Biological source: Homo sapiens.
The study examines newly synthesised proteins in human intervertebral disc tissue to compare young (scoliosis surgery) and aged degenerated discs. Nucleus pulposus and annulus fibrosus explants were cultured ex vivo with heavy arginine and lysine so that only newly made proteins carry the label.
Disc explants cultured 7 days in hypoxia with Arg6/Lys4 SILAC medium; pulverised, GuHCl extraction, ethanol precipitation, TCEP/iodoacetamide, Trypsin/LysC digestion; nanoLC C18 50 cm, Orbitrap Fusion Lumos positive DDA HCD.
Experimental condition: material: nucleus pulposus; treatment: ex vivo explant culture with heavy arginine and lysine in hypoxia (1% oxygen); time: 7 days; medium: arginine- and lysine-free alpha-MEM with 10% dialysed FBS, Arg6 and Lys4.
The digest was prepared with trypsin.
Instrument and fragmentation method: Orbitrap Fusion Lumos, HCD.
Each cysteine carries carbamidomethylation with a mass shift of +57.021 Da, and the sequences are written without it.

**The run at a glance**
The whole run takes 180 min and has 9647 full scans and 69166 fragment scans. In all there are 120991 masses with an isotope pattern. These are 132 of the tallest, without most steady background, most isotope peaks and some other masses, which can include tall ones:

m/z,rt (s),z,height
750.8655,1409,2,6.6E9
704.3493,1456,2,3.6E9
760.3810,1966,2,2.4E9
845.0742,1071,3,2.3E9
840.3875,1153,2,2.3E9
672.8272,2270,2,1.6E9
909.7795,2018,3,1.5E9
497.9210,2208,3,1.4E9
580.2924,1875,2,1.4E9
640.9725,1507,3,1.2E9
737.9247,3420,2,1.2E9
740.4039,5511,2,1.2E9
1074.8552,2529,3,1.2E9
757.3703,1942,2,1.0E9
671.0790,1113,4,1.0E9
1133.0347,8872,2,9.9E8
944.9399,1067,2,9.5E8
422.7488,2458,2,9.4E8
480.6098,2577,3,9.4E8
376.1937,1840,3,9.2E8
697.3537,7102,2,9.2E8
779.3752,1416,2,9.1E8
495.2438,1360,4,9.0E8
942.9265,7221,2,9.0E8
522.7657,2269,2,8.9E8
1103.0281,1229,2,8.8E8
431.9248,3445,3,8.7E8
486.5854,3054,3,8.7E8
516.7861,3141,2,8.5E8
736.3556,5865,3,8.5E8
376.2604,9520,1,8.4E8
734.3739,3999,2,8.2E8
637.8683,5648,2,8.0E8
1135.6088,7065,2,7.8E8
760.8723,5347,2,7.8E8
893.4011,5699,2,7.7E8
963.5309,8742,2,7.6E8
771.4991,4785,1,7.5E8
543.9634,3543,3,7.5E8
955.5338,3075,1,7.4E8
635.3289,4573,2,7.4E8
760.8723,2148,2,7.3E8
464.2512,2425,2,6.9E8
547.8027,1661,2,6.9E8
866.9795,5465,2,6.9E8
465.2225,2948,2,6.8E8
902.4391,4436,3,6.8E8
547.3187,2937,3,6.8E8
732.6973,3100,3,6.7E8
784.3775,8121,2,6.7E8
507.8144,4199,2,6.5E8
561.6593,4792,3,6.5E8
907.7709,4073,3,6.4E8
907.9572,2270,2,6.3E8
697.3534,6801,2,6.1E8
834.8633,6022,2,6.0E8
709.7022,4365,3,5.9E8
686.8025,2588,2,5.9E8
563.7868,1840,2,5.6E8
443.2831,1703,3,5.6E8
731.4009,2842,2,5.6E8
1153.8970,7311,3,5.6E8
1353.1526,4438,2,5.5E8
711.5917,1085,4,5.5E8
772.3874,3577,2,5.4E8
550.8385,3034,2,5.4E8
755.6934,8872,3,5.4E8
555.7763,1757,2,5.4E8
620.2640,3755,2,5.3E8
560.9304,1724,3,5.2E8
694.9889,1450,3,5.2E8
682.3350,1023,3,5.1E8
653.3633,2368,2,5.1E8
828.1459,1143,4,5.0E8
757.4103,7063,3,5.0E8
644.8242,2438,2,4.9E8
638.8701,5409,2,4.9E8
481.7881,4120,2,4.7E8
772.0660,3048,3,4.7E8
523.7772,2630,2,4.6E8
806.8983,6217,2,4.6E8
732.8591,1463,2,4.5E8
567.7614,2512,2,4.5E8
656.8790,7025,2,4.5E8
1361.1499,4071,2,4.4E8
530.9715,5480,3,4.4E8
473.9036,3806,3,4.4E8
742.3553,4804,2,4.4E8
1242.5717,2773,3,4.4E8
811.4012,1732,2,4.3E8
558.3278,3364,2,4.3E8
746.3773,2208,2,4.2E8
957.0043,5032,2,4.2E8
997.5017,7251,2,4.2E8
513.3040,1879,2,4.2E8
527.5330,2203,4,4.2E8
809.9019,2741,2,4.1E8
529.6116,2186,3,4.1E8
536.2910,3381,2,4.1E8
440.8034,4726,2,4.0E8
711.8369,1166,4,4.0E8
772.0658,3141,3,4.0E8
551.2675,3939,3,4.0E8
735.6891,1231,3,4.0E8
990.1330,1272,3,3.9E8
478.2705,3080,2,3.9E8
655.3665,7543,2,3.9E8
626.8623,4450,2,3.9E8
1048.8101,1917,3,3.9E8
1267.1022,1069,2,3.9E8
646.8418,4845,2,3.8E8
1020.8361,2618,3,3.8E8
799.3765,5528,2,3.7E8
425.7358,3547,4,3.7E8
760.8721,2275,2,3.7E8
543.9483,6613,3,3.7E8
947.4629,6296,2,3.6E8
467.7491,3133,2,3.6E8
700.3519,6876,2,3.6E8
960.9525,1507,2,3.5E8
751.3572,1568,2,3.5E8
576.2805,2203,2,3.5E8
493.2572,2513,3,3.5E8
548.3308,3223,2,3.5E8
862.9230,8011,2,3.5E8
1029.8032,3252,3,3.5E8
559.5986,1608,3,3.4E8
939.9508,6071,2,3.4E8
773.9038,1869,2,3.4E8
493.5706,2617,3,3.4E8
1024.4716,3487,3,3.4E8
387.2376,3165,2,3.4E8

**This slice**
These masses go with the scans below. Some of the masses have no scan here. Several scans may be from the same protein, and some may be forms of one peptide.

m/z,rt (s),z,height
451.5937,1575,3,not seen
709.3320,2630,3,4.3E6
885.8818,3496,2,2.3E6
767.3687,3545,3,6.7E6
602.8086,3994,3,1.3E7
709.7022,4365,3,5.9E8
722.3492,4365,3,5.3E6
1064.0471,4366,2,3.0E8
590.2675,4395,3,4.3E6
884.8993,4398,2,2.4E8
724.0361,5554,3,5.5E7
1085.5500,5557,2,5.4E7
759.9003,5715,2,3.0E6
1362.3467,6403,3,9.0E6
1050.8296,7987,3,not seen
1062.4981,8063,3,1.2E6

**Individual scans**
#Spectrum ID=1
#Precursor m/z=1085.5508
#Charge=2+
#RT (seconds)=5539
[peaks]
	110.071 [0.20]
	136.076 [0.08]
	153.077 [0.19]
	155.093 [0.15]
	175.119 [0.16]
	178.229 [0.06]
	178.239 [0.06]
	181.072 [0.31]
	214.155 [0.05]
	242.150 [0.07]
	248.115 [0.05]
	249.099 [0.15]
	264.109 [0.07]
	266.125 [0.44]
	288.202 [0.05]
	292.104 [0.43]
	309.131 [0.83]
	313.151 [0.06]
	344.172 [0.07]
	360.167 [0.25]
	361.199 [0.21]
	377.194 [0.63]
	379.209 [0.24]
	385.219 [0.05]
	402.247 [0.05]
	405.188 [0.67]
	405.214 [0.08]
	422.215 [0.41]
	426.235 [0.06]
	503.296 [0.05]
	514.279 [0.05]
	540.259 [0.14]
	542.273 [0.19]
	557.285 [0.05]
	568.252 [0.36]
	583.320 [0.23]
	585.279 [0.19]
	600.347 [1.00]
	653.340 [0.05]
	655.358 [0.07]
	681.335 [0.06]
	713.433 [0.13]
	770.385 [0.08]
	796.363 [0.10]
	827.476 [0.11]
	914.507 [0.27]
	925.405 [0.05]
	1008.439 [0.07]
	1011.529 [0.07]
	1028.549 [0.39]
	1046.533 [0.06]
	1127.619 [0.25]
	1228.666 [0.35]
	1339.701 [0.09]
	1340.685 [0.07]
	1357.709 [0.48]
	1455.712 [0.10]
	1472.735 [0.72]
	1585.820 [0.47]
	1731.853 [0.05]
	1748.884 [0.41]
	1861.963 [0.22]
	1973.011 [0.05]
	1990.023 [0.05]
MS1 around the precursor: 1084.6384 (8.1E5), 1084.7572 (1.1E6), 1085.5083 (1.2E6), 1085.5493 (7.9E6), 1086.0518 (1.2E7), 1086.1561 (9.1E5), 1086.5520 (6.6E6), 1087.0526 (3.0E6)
Sequence: (carb)-HQLYIDETVNSNIPTNLR
Confidence in the match: probable, 90%
Not ruled out: n/a
Protein: Fibrinogen beta chain (FGB, P02675)
Marked peaks:
110.071: immonium H
136.076: immonium Y
153.077: a1
175.119: y1
181.072: b1
214.155: int(QL-CO)
242.150: int(QL)
288.202: y2
292.104: b2-NH3
309.131: b2
313.151: int(PTN)
385.219: y3-NH3
402.247: y3
405.188: b3-NH3
405.214: int(QLY)
422.215: b3
426.235: int(NIPT)
503.296: y4
557.285: a4
568.252: b4-NH3
583.320: y5-NH3
585.279: b4
600.347: y5
681.335: b5-NH3
713.433: y6
796.363: b6-NH3
827.476: y7
914.507: y8
925.405: b7-NH3
1011.529: y9-NH3
1028.549: y9
1127.619: y10
1228.666: y11
1339.701: y12-H2O
1340.685: y12-NH3
1357.709: y12
1455.712: y13-NH3
1472.735: y13
1585.820: y14
1731.853: y15-NH3
1748.884: y15
1861.963: y16
1973.011: y17-NH3
1990.023: y17

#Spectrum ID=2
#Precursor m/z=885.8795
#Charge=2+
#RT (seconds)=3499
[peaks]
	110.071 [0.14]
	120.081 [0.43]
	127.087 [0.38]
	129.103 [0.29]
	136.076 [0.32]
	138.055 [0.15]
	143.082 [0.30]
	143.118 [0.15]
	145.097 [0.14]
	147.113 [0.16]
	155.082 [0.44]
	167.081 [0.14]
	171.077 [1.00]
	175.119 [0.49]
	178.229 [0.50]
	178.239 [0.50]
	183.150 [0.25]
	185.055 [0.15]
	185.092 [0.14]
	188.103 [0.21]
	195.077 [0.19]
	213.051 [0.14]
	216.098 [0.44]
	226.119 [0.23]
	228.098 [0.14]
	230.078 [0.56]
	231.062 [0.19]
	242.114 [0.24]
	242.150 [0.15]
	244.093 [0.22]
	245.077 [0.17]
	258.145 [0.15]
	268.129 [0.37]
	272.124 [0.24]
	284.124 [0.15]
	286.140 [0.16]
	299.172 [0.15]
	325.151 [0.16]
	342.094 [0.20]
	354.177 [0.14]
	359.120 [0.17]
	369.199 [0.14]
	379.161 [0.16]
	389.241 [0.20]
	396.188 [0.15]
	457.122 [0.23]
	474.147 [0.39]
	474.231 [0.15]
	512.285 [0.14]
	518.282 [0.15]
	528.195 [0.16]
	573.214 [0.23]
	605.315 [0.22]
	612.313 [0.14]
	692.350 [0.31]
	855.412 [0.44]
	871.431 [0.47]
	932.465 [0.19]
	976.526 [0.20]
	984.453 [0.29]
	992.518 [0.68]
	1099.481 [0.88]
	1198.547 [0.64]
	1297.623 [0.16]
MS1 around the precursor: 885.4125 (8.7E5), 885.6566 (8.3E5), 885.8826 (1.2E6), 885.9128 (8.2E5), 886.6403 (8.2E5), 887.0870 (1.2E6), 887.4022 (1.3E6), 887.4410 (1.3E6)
Sequence: DNEN(deam)VVN(deam)EYSSELEK
Confidence in the match: confident, 98%
Not ruled out: n/a
Protein: Fibrinogen beta chain (FGB, P02675)
Marked peaks:
129.103: y1-H2O
136.076: immonium Y
147.113: y1
213.051: b2-NH3
230.078: b2
258.145: y2-H2O
342.094: b3-NH3
359.120: b3
389.241: y3
457.122: b4-NH3
474.147: b4
518.282: y4
573.214: b5
605.315: y5
692.350: y6
855.412: y7
984.453: y8
1099.481: y9
1198.547: y10
1297.623: y11

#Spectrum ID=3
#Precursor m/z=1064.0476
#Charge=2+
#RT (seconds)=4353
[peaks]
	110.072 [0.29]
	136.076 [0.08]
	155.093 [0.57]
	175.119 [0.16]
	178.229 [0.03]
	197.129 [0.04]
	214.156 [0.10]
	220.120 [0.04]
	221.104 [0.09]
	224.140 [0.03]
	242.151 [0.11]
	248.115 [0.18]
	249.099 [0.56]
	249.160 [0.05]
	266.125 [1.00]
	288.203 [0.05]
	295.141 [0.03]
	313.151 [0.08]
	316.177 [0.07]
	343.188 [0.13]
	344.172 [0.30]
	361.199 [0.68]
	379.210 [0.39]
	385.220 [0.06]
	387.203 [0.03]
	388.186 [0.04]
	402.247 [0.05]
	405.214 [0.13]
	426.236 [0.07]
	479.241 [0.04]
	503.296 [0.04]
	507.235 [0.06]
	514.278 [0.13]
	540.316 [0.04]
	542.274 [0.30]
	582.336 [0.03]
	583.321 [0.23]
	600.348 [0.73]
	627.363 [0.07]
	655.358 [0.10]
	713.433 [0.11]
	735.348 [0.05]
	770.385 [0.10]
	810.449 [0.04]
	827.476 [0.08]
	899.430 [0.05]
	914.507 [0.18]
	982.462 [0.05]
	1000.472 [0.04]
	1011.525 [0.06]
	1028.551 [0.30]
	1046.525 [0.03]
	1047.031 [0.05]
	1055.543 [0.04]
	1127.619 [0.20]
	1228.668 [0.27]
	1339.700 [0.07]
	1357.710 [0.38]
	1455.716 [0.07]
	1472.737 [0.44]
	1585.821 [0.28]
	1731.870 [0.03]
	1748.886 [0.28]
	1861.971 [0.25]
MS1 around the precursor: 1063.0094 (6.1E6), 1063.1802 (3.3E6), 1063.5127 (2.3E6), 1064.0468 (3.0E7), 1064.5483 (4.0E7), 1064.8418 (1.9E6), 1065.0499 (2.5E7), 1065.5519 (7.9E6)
Relative to scan 1, the neutral mass is about 43.01 Da lighter. Recurring here: that scan's y9, y10, y11, y12, y13, y14, y15 and y16. Moved by the same mass: that scan's b2 to 266.125, b3 to 379.210, b4 to 542.274.
Sequence: HQLYIDETVNSNIPTNLR
Confidence in the match: confident, 99%
Not ruled out: n/a
Protein: Fibrinogen beta chain (FGB, P02675)
Marked peaks:
110.072: immonium H
136.076: immonium Y
175.119: y1
214.156: int(QL-CO)
242.151: int(QL)
248.115: b2-H2O
249.099: b2-NH3
266.125: b2
288.203: y2
295.141: int(PTN-H2O)
313.151: int(PTN)
361.199: b3-H2O
379.210: b3
385.220: y3-NH3
402.247: y3
405.214: int(QLY)
426.236: int(NIPT)
503.296: y4
514.278: a4
542.274: b4
582.336: y5-H2O
583.321: y5-NH3
600.348: y5
627.363: a5
655.358: b5
713.433: y6
770.385: b6
810.449: y7-NH3
827.476: y7
899.430: b7
914.507: y8
982.462: b8-H2O
1000.472: b8
1011.525: y9-NH3
1028.551: y9
1055.543: prec-NH3++
1127.619: y10
1228.668: y11
1339.700: y12-H2O
1357.710: y12
1455.716: y13-NH3
1472.737: y13
1585.821: y14
1731.870: y15-NH3
1748.886: y15
1861.971: y16

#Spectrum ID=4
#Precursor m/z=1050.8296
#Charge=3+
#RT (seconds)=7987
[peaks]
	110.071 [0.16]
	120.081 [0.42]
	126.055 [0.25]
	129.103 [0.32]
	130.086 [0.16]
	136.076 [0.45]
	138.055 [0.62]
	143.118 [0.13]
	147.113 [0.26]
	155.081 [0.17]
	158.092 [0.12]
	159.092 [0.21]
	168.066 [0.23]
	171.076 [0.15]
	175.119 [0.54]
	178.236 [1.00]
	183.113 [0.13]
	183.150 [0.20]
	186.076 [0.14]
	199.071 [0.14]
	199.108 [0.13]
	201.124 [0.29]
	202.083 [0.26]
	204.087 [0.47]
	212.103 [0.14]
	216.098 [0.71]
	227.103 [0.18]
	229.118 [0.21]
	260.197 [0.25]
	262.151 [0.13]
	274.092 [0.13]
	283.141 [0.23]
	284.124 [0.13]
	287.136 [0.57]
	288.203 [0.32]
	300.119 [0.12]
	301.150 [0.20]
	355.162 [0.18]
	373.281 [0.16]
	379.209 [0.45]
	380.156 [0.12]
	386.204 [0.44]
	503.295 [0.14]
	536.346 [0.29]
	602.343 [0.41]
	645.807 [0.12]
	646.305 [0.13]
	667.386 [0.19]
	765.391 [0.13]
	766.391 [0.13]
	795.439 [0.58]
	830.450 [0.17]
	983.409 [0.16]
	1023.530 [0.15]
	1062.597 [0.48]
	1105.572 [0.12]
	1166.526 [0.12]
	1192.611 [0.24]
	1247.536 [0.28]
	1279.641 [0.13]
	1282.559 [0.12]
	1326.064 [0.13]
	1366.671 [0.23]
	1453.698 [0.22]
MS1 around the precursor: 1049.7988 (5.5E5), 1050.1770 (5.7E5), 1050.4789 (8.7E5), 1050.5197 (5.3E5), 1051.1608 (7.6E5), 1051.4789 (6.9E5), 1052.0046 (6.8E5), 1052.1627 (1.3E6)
Sequence: NSVDELN(-nh3)NNVEAVSQTSSSSFQYMYLLK
Confidence in the match: unlikely, 25%
Not ruled out: NSVDELNN(-nh3)NVEAVSQTSSSSFQYMYLLK [unlikely, 25%]; NSVDELNNN(-nh3)VEAVSQTSSSSFQYMYLLK [unlikely, 25%]; other [unlikely, 25%]
Protein: Fibrinogen beta chain (FGB, P02675), if the peptide is right
Marked peaks for the first candidate:
120.081: immonium F
129.103: y1-H2O
130.086: y1-NH3
136.076: immonium Y
147.113: y1
202.083: b2
260.197: y2
283.141: b3-H2O
284.124: b3-NH3
301.150: b3
373.281: y3
386.204: int(AVSQ)
536.346: y4
667.386: y5
830.450: y6
983.409: b9
1105.572: y8
1192.611: y9
1279.641: y10
1282.559: b12
1366.671: y11
1453.698: y12

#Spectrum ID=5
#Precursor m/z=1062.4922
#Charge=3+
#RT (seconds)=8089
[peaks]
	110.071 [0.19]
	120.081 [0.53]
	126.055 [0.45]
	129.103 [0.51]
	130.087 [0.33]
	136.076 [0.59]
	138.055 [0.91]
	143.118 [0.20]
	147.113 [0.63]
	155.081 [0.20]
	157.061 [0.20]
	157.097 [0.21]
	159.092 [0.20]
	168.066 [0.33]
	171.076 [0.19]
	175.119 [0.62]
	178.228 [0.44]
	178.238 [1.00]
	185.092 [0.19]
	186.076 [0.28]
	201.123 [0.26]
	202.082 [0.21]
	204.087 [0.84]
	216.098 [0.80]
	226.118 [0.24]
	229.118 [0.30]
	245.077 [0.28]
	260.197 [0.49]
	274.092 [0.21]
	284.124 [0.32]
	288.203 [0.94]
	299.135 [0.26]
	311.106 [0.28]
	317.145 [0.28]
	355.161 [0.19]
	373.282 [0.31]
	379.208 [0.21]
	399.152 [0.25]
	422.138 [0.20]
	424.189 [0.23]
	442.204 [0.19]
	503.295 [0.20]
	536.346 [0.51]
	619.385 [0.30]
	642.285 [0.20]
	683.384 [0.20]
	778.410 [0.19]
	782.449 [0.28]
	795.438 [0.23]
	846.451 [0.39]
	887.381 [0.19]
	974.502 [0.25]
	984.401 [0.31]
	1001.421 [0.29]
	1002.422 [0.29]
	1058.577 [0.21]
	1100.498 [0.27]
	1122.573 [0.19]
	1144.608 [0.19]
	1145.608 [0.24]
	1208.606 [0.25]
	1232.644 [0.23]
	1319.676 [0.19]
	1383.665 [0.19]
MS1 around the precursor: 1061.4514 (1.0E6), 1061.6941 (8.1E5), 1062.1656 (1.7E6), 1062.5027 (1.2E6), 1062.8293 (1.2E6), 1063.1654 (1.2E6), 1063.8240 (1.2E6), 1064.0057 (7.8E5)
Sequence: N(deam)SVDELNNNVEAVSQTSSSSFQYM(ox)YLLK at M+1
Confidence in the match: possible, 55%
Not ruled out: NSVDELN(deam)NNVEAVSQ(deam)TSSSSFQYM(ox)YLLK [unlikely, 10%]; NSVDELNN(deam)NVEAVSQ(deam)TSSSSFQYM(ox)YLLK [unlikely, 10%]; N(deam)SVDELNNNVEAVSQ(deam)TSSSSFQYM(ox)YLLK [unlikely, 5%]; other [unlikely, 20%]
Protein: Fibrinogen beta chain (FGB, P02675)
Marked peaks for the first candidate:
120.081: immonium F
129.103: y1-H2O
130.087: y1-NH3
136.076: immonium Y
147.113: y1
260.197: y2
284.124: b3-H2O
299.135: int(SQT-H2O)
317.145: int(SQT)
373.282: y3
399.152: b4-H2O
424.189: int(M(ox)YL)
442.204: int(NNNV)
536.346: y4
619.385: y5-CH4SO
683.384: y5
782.449: y6-CH4SO
846.451: y6
887.381: b8
974.502: y7
984.401: b9-NH3
1001.421: b9
1002.422: b9 iso1
1100.498: b10
1144.608: y9-CH4SO
1145.608: y9-CH4SO iso1
1208.606: y9

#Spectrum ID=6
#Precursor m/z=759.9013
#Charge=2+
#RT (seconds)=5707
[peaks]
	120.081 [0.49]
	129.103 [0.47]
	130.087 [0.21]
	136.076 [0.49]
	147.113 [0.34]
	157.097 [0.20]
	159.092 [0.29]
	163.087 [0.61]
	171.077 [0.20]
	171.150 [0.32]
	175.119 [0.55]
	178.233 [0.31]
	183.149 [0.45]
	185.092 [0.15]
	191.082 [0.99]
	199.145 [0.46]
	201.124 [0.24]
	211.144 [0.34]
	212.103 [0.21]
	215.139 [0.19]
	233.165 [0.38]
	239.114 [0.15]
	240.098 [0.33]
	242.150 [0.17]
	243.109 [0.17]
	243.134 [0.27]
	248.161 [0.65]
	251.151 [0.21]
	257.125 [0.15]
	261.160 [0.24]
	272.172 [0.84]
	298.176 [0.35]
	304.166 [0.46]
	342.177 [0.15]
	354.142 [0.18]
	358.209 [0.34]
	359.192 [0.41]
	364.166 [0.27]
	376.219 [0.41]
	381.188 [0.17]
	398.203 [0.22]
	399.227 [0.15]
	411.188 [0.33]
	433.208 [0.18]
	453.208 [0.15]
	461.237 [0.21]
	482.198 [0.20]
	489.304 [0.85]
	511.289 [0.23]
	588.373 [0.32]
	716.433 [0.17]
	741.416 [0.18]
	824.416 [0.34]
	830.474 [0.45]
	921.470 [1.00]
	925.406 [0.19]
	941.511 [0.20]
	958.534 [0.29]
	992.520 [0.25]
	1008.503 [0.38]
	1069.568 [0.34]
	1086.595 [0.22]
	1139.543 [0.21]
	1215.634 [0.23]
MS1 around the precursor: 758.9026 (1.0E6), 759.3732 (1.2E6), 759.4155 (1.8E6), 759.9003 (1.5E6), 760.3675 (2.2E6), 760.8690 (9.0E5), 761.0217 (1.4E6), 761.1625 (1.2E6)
Sequence: (carb)-FLEQQNQVLQTK
Confidence in the match: probable, 90%
Not ruled out: n/a
Protein: Keratin, type II cytoskeletal 1 (KRT1, P04264) (or a close relative), a common contaminant
Marked peaks:
120.081: immonium F
129.103: y1-H2O
130.087: y1-NH3
147.113: y1
163.087: a1
191.082: b1
248.161: y2
304.166: b2
342.177: int(NQV)
358.209: y3-H2O
359.192: y3-NH3
376.219: y3
433.208: b3
489.304: y4
588.373: y5
716.433: y6
830.474: y7
941.511: y8-NH3
958.534: y8
1069.568: y9-NH3
1086.595: y9
1215.634: y10

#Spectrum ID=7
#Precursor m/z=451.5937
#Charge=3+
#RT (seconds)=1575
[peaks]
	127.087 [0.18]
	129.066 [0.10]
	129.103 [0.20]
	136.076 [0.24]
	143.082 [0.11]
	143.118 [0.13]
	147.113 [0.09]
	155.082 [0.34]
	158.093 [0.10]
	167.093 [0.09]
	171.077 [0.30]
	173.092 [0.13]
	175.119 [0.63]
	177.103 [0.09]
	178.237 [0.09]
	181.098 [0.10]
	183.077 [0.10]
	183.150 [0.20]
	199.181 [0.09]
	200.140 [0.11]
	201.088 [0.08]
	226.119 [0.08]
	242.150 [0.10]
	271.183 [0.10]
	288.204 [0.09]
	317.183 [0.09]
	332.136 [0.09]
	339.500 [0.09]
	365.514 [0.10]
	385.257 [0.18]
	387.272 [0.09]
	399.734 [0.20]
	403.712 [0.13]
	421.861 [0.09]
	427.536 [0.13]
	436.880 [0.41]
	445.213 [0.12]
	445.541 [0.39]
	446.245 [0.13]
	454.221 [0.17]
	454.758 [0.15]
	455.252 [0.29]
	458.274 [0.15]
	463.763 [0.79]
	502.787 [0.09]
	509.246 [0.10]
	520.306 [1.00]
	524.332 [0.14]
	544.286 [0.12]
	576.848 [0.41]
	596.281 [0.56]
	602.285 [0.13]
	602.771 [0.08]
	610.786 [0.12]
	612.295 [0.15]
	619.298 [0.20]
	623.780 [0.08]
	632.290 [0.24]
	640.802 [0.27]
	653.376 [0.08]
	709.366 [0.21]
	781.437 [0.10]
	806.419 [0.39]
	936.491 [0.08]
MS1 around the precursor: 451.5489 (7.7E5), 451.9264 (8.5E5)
Sequence: EALLQQERPIR
Confidence in the match: confident, 99%
Not ruled out: n/a
Protein: Fibrinogen beta chain (FGB, P02675)
Marked peaks:
158.093: y1-NH3
173.092: a2
175.119: y1
183.077: b2-H2O
201.088: b2
271.183: y4++
288.204: y2
385.257: y3
399.734: y6++
454.758: y7-H2O++
455.252: y7-NH3++
463.763: y7++
520.306: y8++
524.332: y4-NH3
576.848: y9++
653.376: y5-NH3
781.437: y6-NH3

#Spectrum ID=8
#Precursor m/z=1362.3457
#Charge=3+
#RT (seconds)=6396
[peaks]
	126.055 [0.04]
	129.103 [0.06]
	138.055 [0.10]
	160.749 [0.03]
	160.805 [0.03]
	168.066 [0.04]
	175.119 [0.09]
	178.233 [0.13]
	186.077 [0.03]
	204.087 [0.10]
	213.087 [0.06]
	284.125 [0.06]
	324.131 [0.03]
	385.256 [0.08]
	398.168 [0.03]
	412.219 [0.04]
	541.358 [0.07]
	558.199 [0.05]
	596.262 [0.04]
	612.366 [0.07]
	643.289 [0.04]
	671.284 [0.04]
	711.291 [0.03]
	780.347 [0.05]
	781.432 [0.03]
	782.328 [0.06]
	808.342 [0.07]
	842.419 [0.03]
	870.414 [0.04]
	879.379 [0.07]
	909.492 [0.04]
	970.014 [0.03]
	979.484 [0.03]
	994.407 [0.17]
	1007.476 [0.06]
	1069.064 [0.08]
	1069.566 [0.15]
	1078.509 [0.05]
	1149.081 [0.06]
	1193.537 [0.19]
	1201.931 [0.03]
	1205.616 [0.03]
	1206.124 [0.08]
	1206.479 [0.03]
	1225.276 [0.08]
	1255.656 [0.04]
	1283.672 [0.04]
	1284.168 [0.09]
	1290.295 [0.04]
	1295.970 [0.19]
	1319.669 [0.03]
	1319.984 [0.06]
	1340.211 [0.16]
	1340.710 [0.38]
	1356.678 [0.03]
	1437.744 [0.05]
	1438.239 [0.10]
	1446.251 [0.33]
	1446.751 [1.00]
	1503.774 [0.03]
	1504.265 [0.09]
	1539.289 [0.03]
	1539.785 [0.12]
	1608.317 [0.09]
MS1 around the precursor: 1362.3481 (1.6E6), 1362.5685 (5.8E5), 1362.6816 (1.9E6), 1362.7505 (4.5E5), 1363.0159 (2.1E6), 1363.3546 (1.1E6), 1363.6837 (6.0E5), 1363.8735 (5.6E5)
Sequence: KAPDAGGCLHADPDLGVLCPTGCQLQEALLQQERPIR at M+1
Confidence in the match: likely, 75%
Not ruled out: KAPDAGGCLHADPDLGVLCPTGCQLQ(deam)EALLQQERPIR [unlikely, 5%]; other [unlikely, 20%]
Protein: Fibrinogen beta chain (FGB, P02675), if the peptide is right
Marked peaks for the first candidate:
175.119: y1
284.125: int(APD)
324.131: int(HAD)
385.256: y3
398.168: int(PDAGG)
412.219: b4
541.358: y4
558.199: int(PDAGGC)
612.366: y10++
781.432: y6-NH3
842.419: a9
870.414: b9
909.492: y7-NH3
970.014: y16++
979.484: a10
1007.476: b10
1069.064: y18++
1069.566: y18++ iso1
1078.509: b11
1149.081: y19++
1193.537: b12
1205.616: y20++
1206.124: y20++ iso1
1283.672: y22++
1284.168: y22++ iso1
1340.211: y23++
1340.710: y23++ iso1
1437.744: y25-NH3++
1438.239: y25-NH3++ iso1
1446.251: y25++
1446.751: y25++ iso1
1503.774: y26++
1504.265: y26++ iso1
1539.289: y27++
1539.785: y27++ iso1

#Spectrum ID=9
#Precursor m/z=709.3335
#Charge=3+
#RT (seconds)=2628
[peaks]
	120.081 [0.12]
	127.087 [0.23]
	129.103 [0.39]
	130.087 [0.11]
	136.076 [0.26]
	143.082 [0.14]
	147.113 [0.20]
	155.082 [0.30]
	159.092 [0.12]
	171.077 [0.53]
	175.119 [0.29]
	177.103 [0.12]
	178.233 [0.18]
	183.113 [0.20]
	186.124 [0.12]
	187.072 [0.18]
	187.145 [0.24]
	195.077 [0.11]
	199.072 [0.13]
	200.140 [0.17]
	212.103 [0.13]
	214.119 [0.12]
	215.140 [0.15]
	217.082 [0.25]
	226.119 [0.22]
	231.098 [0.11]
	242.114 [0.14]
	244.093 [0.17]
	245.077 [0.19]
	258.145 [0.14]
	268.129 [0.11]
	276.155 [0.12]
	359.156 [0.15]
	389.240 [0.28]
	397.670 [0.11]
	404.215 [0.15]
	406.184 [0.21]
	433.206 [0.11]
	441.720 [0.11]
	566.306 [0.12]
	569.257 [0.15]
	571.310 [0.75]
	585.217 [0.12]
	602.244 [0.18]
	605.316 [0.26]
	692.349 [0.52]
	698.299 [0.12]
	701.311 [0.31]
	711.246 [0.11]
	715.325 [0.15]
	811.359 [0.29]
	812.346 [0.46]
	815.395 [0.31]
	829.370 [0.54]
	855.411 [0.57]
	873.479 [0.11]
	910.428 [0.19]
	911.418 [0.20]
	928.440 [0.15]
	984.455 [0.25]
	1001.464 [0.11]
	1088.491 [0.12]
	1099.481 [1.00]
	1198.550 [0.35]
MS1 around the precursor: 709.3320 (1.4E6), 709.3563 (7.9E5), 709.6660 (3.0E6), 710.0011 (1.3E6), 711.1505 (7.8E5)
Relative to scan 2, the neutral mass is about 355.23 Da heavier. Shared peaks include scan 2's y1, y3, y5, y6, y7, y8, y9 and y10. Moved by the same mass: that scan's b4 to 829.370 (b7 here), b5 to 928.440 (b8 here).
Sequence: QVKDN(deam)ENVVN(deam)EYSSELEK
Confidence in the match: likely, 75%
Not ruled out: Q(deam)VKDNENVVN(deam)EYSSELEK [unlikely, 10%]
Protein: Fibrinogen beta chain (FGB, P02675)
Marked peaks for the first candidate:
129.103: y1-H2O
130.087: y1-NH3
136.076: immonium Y
147.113: y1
186.124: int(NV-CO)
199.072: int(SE-H2O)
200.140: a2
214.119: int(NV)
217.082: int(SE)
244.093: int(EN)
245.077: int(N(deam)E)
258.145: y2-H2O
276.155: y2
359.156: int(KDN(deam))
389.240: y3
406.184: b7-H2O++
569.257: b5-NH3
605.316: y5
692.349: y6
698.299: b6-NH3
715.325: b6
811.359: b7-H2O
812.346: b7-NH3
829.370: b7
855.411: y7
910.428: b8-H2O
911.418: b8-NH3
928.440: b8
984.455: y8
1099.481: y9
1198.550: y10

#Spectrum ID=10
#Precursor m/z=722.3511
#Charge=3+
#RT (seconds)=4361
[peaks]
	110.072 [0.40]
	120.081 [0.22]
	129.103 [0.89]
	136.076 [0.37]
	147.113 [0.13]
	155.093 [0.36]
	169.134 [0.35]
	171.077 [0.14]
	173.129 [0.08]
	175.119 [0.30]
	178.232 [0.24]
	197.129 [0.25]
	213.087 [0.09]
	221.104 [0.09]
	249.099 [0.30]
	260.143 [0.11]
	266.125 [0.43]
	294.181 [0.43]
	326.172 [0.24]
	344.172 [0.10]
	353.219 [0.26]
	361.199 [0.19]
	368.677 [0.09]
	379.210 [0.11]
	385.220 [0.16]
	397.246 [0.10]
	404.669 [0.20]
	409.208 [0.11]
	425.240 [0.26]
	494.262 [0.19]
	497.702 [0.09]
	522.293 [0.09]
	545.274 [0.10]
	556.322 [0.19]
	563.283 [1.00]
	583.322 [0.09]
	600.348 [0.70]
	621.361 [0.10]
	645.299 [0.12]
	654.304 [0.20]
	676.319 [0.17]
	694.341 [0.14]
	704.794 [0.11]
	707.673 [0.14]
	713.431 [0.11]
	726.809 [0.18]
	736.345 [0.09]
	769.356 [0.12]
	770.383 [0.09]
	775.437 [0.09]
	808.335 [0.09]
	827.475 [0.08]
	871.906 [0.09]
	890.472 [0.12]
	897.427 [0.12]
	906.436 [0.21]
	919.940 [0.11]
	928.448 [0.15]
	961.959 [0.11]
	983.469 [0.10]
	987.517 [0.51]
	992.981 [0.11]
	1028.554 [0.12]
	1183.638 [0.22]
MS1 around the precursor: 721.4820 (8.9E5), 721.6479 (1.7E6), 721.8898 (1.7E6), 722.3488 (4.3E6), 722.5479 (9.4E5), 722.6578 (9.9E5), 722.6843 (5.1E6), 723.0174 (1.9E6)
Sequence: HQLYIDETVNSNIPTNLR and a potassium ion in place of a proton (+37.956 Da), position not fixed by the fragments
Confidence in the match: possible, 40%
Not ruled out: other [possible, 60%]
Protein: Fibrinogen beta chain (FGB, P02675), if the peptide is right
Marked peaks:
110.072: immonium H
136.076: immonium Y
175.119: y1
249.099: b2-NH3
266.125: b2
361.199: b3-H2O
379.210: b3
385.220: y3-NH3
583.322: y5-NH3
600.348: y5
713.431: y6
726.809: b12++
770.383: b6
827.475: y7
1028.554: y9

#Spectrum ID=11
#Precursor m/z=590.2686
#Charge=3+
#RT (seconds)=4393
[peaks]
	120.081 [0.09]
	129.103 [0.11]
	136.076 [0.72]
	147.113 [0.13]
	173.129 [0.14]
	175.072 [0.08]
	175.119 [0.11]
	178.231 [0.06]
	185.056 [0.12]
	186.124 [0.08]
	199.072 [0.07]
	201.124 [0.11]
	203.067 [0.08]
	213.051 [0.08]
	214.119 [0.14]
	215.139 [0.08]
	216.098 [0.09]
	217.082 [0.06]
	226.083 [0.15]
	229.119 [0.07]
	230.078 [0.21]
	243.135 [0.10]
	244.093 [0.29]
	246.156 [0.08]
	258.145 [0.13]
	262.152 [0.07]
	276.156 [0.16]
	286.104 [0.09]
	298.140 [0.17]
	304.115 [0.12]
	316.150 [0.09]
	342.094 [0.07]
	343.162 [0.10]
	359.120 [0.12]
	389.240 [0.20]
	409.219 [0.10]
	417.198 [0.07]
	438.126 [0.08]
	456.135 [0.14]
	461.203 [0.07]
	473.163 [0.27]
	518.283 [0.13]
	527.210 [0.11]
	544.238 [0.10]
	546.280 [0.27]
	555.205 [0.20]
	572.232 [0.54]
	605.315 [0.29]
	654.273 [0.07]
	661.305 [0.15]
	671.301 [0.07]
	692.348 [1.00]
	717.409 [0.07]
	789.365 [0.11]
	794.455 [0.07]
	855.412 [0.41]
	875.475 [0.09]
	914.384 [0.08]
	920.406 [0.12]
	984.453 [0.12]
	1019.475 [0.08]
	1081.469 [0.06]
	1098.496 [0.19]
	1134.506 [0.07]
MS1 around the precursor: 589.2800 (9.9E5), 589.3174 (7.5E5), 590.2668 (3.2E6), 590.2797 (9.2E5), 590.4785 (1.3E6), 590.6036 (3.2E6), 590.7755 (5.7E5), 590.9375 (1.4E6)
Relative to scan 2, this peptide measures about 1.96 Da lighter. Shared peaks include scan 2's b3, y1, y3, y4, y5, y6, y7 and y8.
Sequence: DNENVVNEYSSELEK
Confidence in the match: confident, 99%
Not ruled out: n/a
Protein: Fibrinogen beta chain (FGB, P02675)
Marked peaks:
129.103: y1-H2O
136.076: immonium Y
147.113: y1
175.072: int(SS)
186.124: int(NV-CO)
199.072: int(SE-H2O)
213.051: b2-NH3
214.119: int(NV)
215.139: int(EL-CO)
216.098: int(NE-CO)
217.082: int(SE)
226.083: int(NE-H2O)
230.078: b2
243.135: int(EL)
244.093: int(NE)
258.145: y2-H2O
276.156: y2
286.104: int(SSE-H2O)
304.115: int(SSE)
342.094: b3-NH3
343.162: int(ENV)
359.120: b3
389.240: y3
417.198: int(SSEL)
456.135: b4-NH3
473.163: b4
518.283: y4
544.238: a5
555.205: b5-NH3
572.232: b5
605.315: y5
654.273: b6-NH3
671.301: b6
692.348: y6
855.412: y7
914.384: b8
984.453: y8
1081.469: y9-NH3
1098.496: y9

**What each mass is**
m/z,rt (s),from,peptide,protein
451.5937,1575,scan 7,EALLQQERPIR,FGB
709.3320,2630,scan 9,QVKDN(deam)ENVVN(deam)EYSSELEK (site uncertain),FGB
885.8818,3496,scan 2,DNEN(deam)VVN(deam)EYSSELEK,FGB
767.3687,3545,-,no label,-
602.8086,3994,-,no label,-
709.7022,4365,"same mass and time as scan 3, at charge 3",HQLYIDETVNSNIPTNLR,FGB
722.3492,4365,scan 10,HQLYIDETVNSNIPTNLR with a potassium ion in place of a proton (+37.956 Da); the site is not settled (only a guess),"FGB, if the peptide is right"
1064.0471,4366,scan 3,HQLYIDETVNSNIPTNLR,FGB
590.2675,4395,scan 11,DNENVVNEYSSELEK,FGB
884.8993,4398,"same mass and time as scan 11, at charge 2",DNENVVNEYSSELEK,FGB
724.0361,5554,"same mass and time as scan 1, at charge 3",(carb)-HQLYIDETVNSNIPTNLR,FGB
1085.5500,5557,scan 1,(carb)-HQLYIDETVNSNIPTNLR,FGB
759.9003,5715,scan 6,(carb)-FLEQQNQVLQTK,"KRT1 (or a close relative), a contaminant"
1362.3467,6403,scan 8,KAPDAGGCLHADPDLGVLCPTGCQLQEALLQQERPIR at M+1 (uncertain),"FGB, if the peptide is right"
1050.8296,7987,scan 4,NSVDELN(-nh3)NNVEAVSQTSSSSFQYMYLLK (only a guess),"FGB, if the peptide is right"
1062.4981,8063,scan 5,N(deam)SVDELNNNVEAVSQTSSSSFQYM(ox)YLLK at M+1 (modification uncertain),FGB

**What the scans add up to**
- Scans 1, 2, 3, 5, 7, 9 and 11: 5 peptides of Fibrinogen beta chain (FGB, P02675). These scans cover residues 114-152 and 161-196 of its 491 residues. Scans 4, 8 and 10 may belong here too.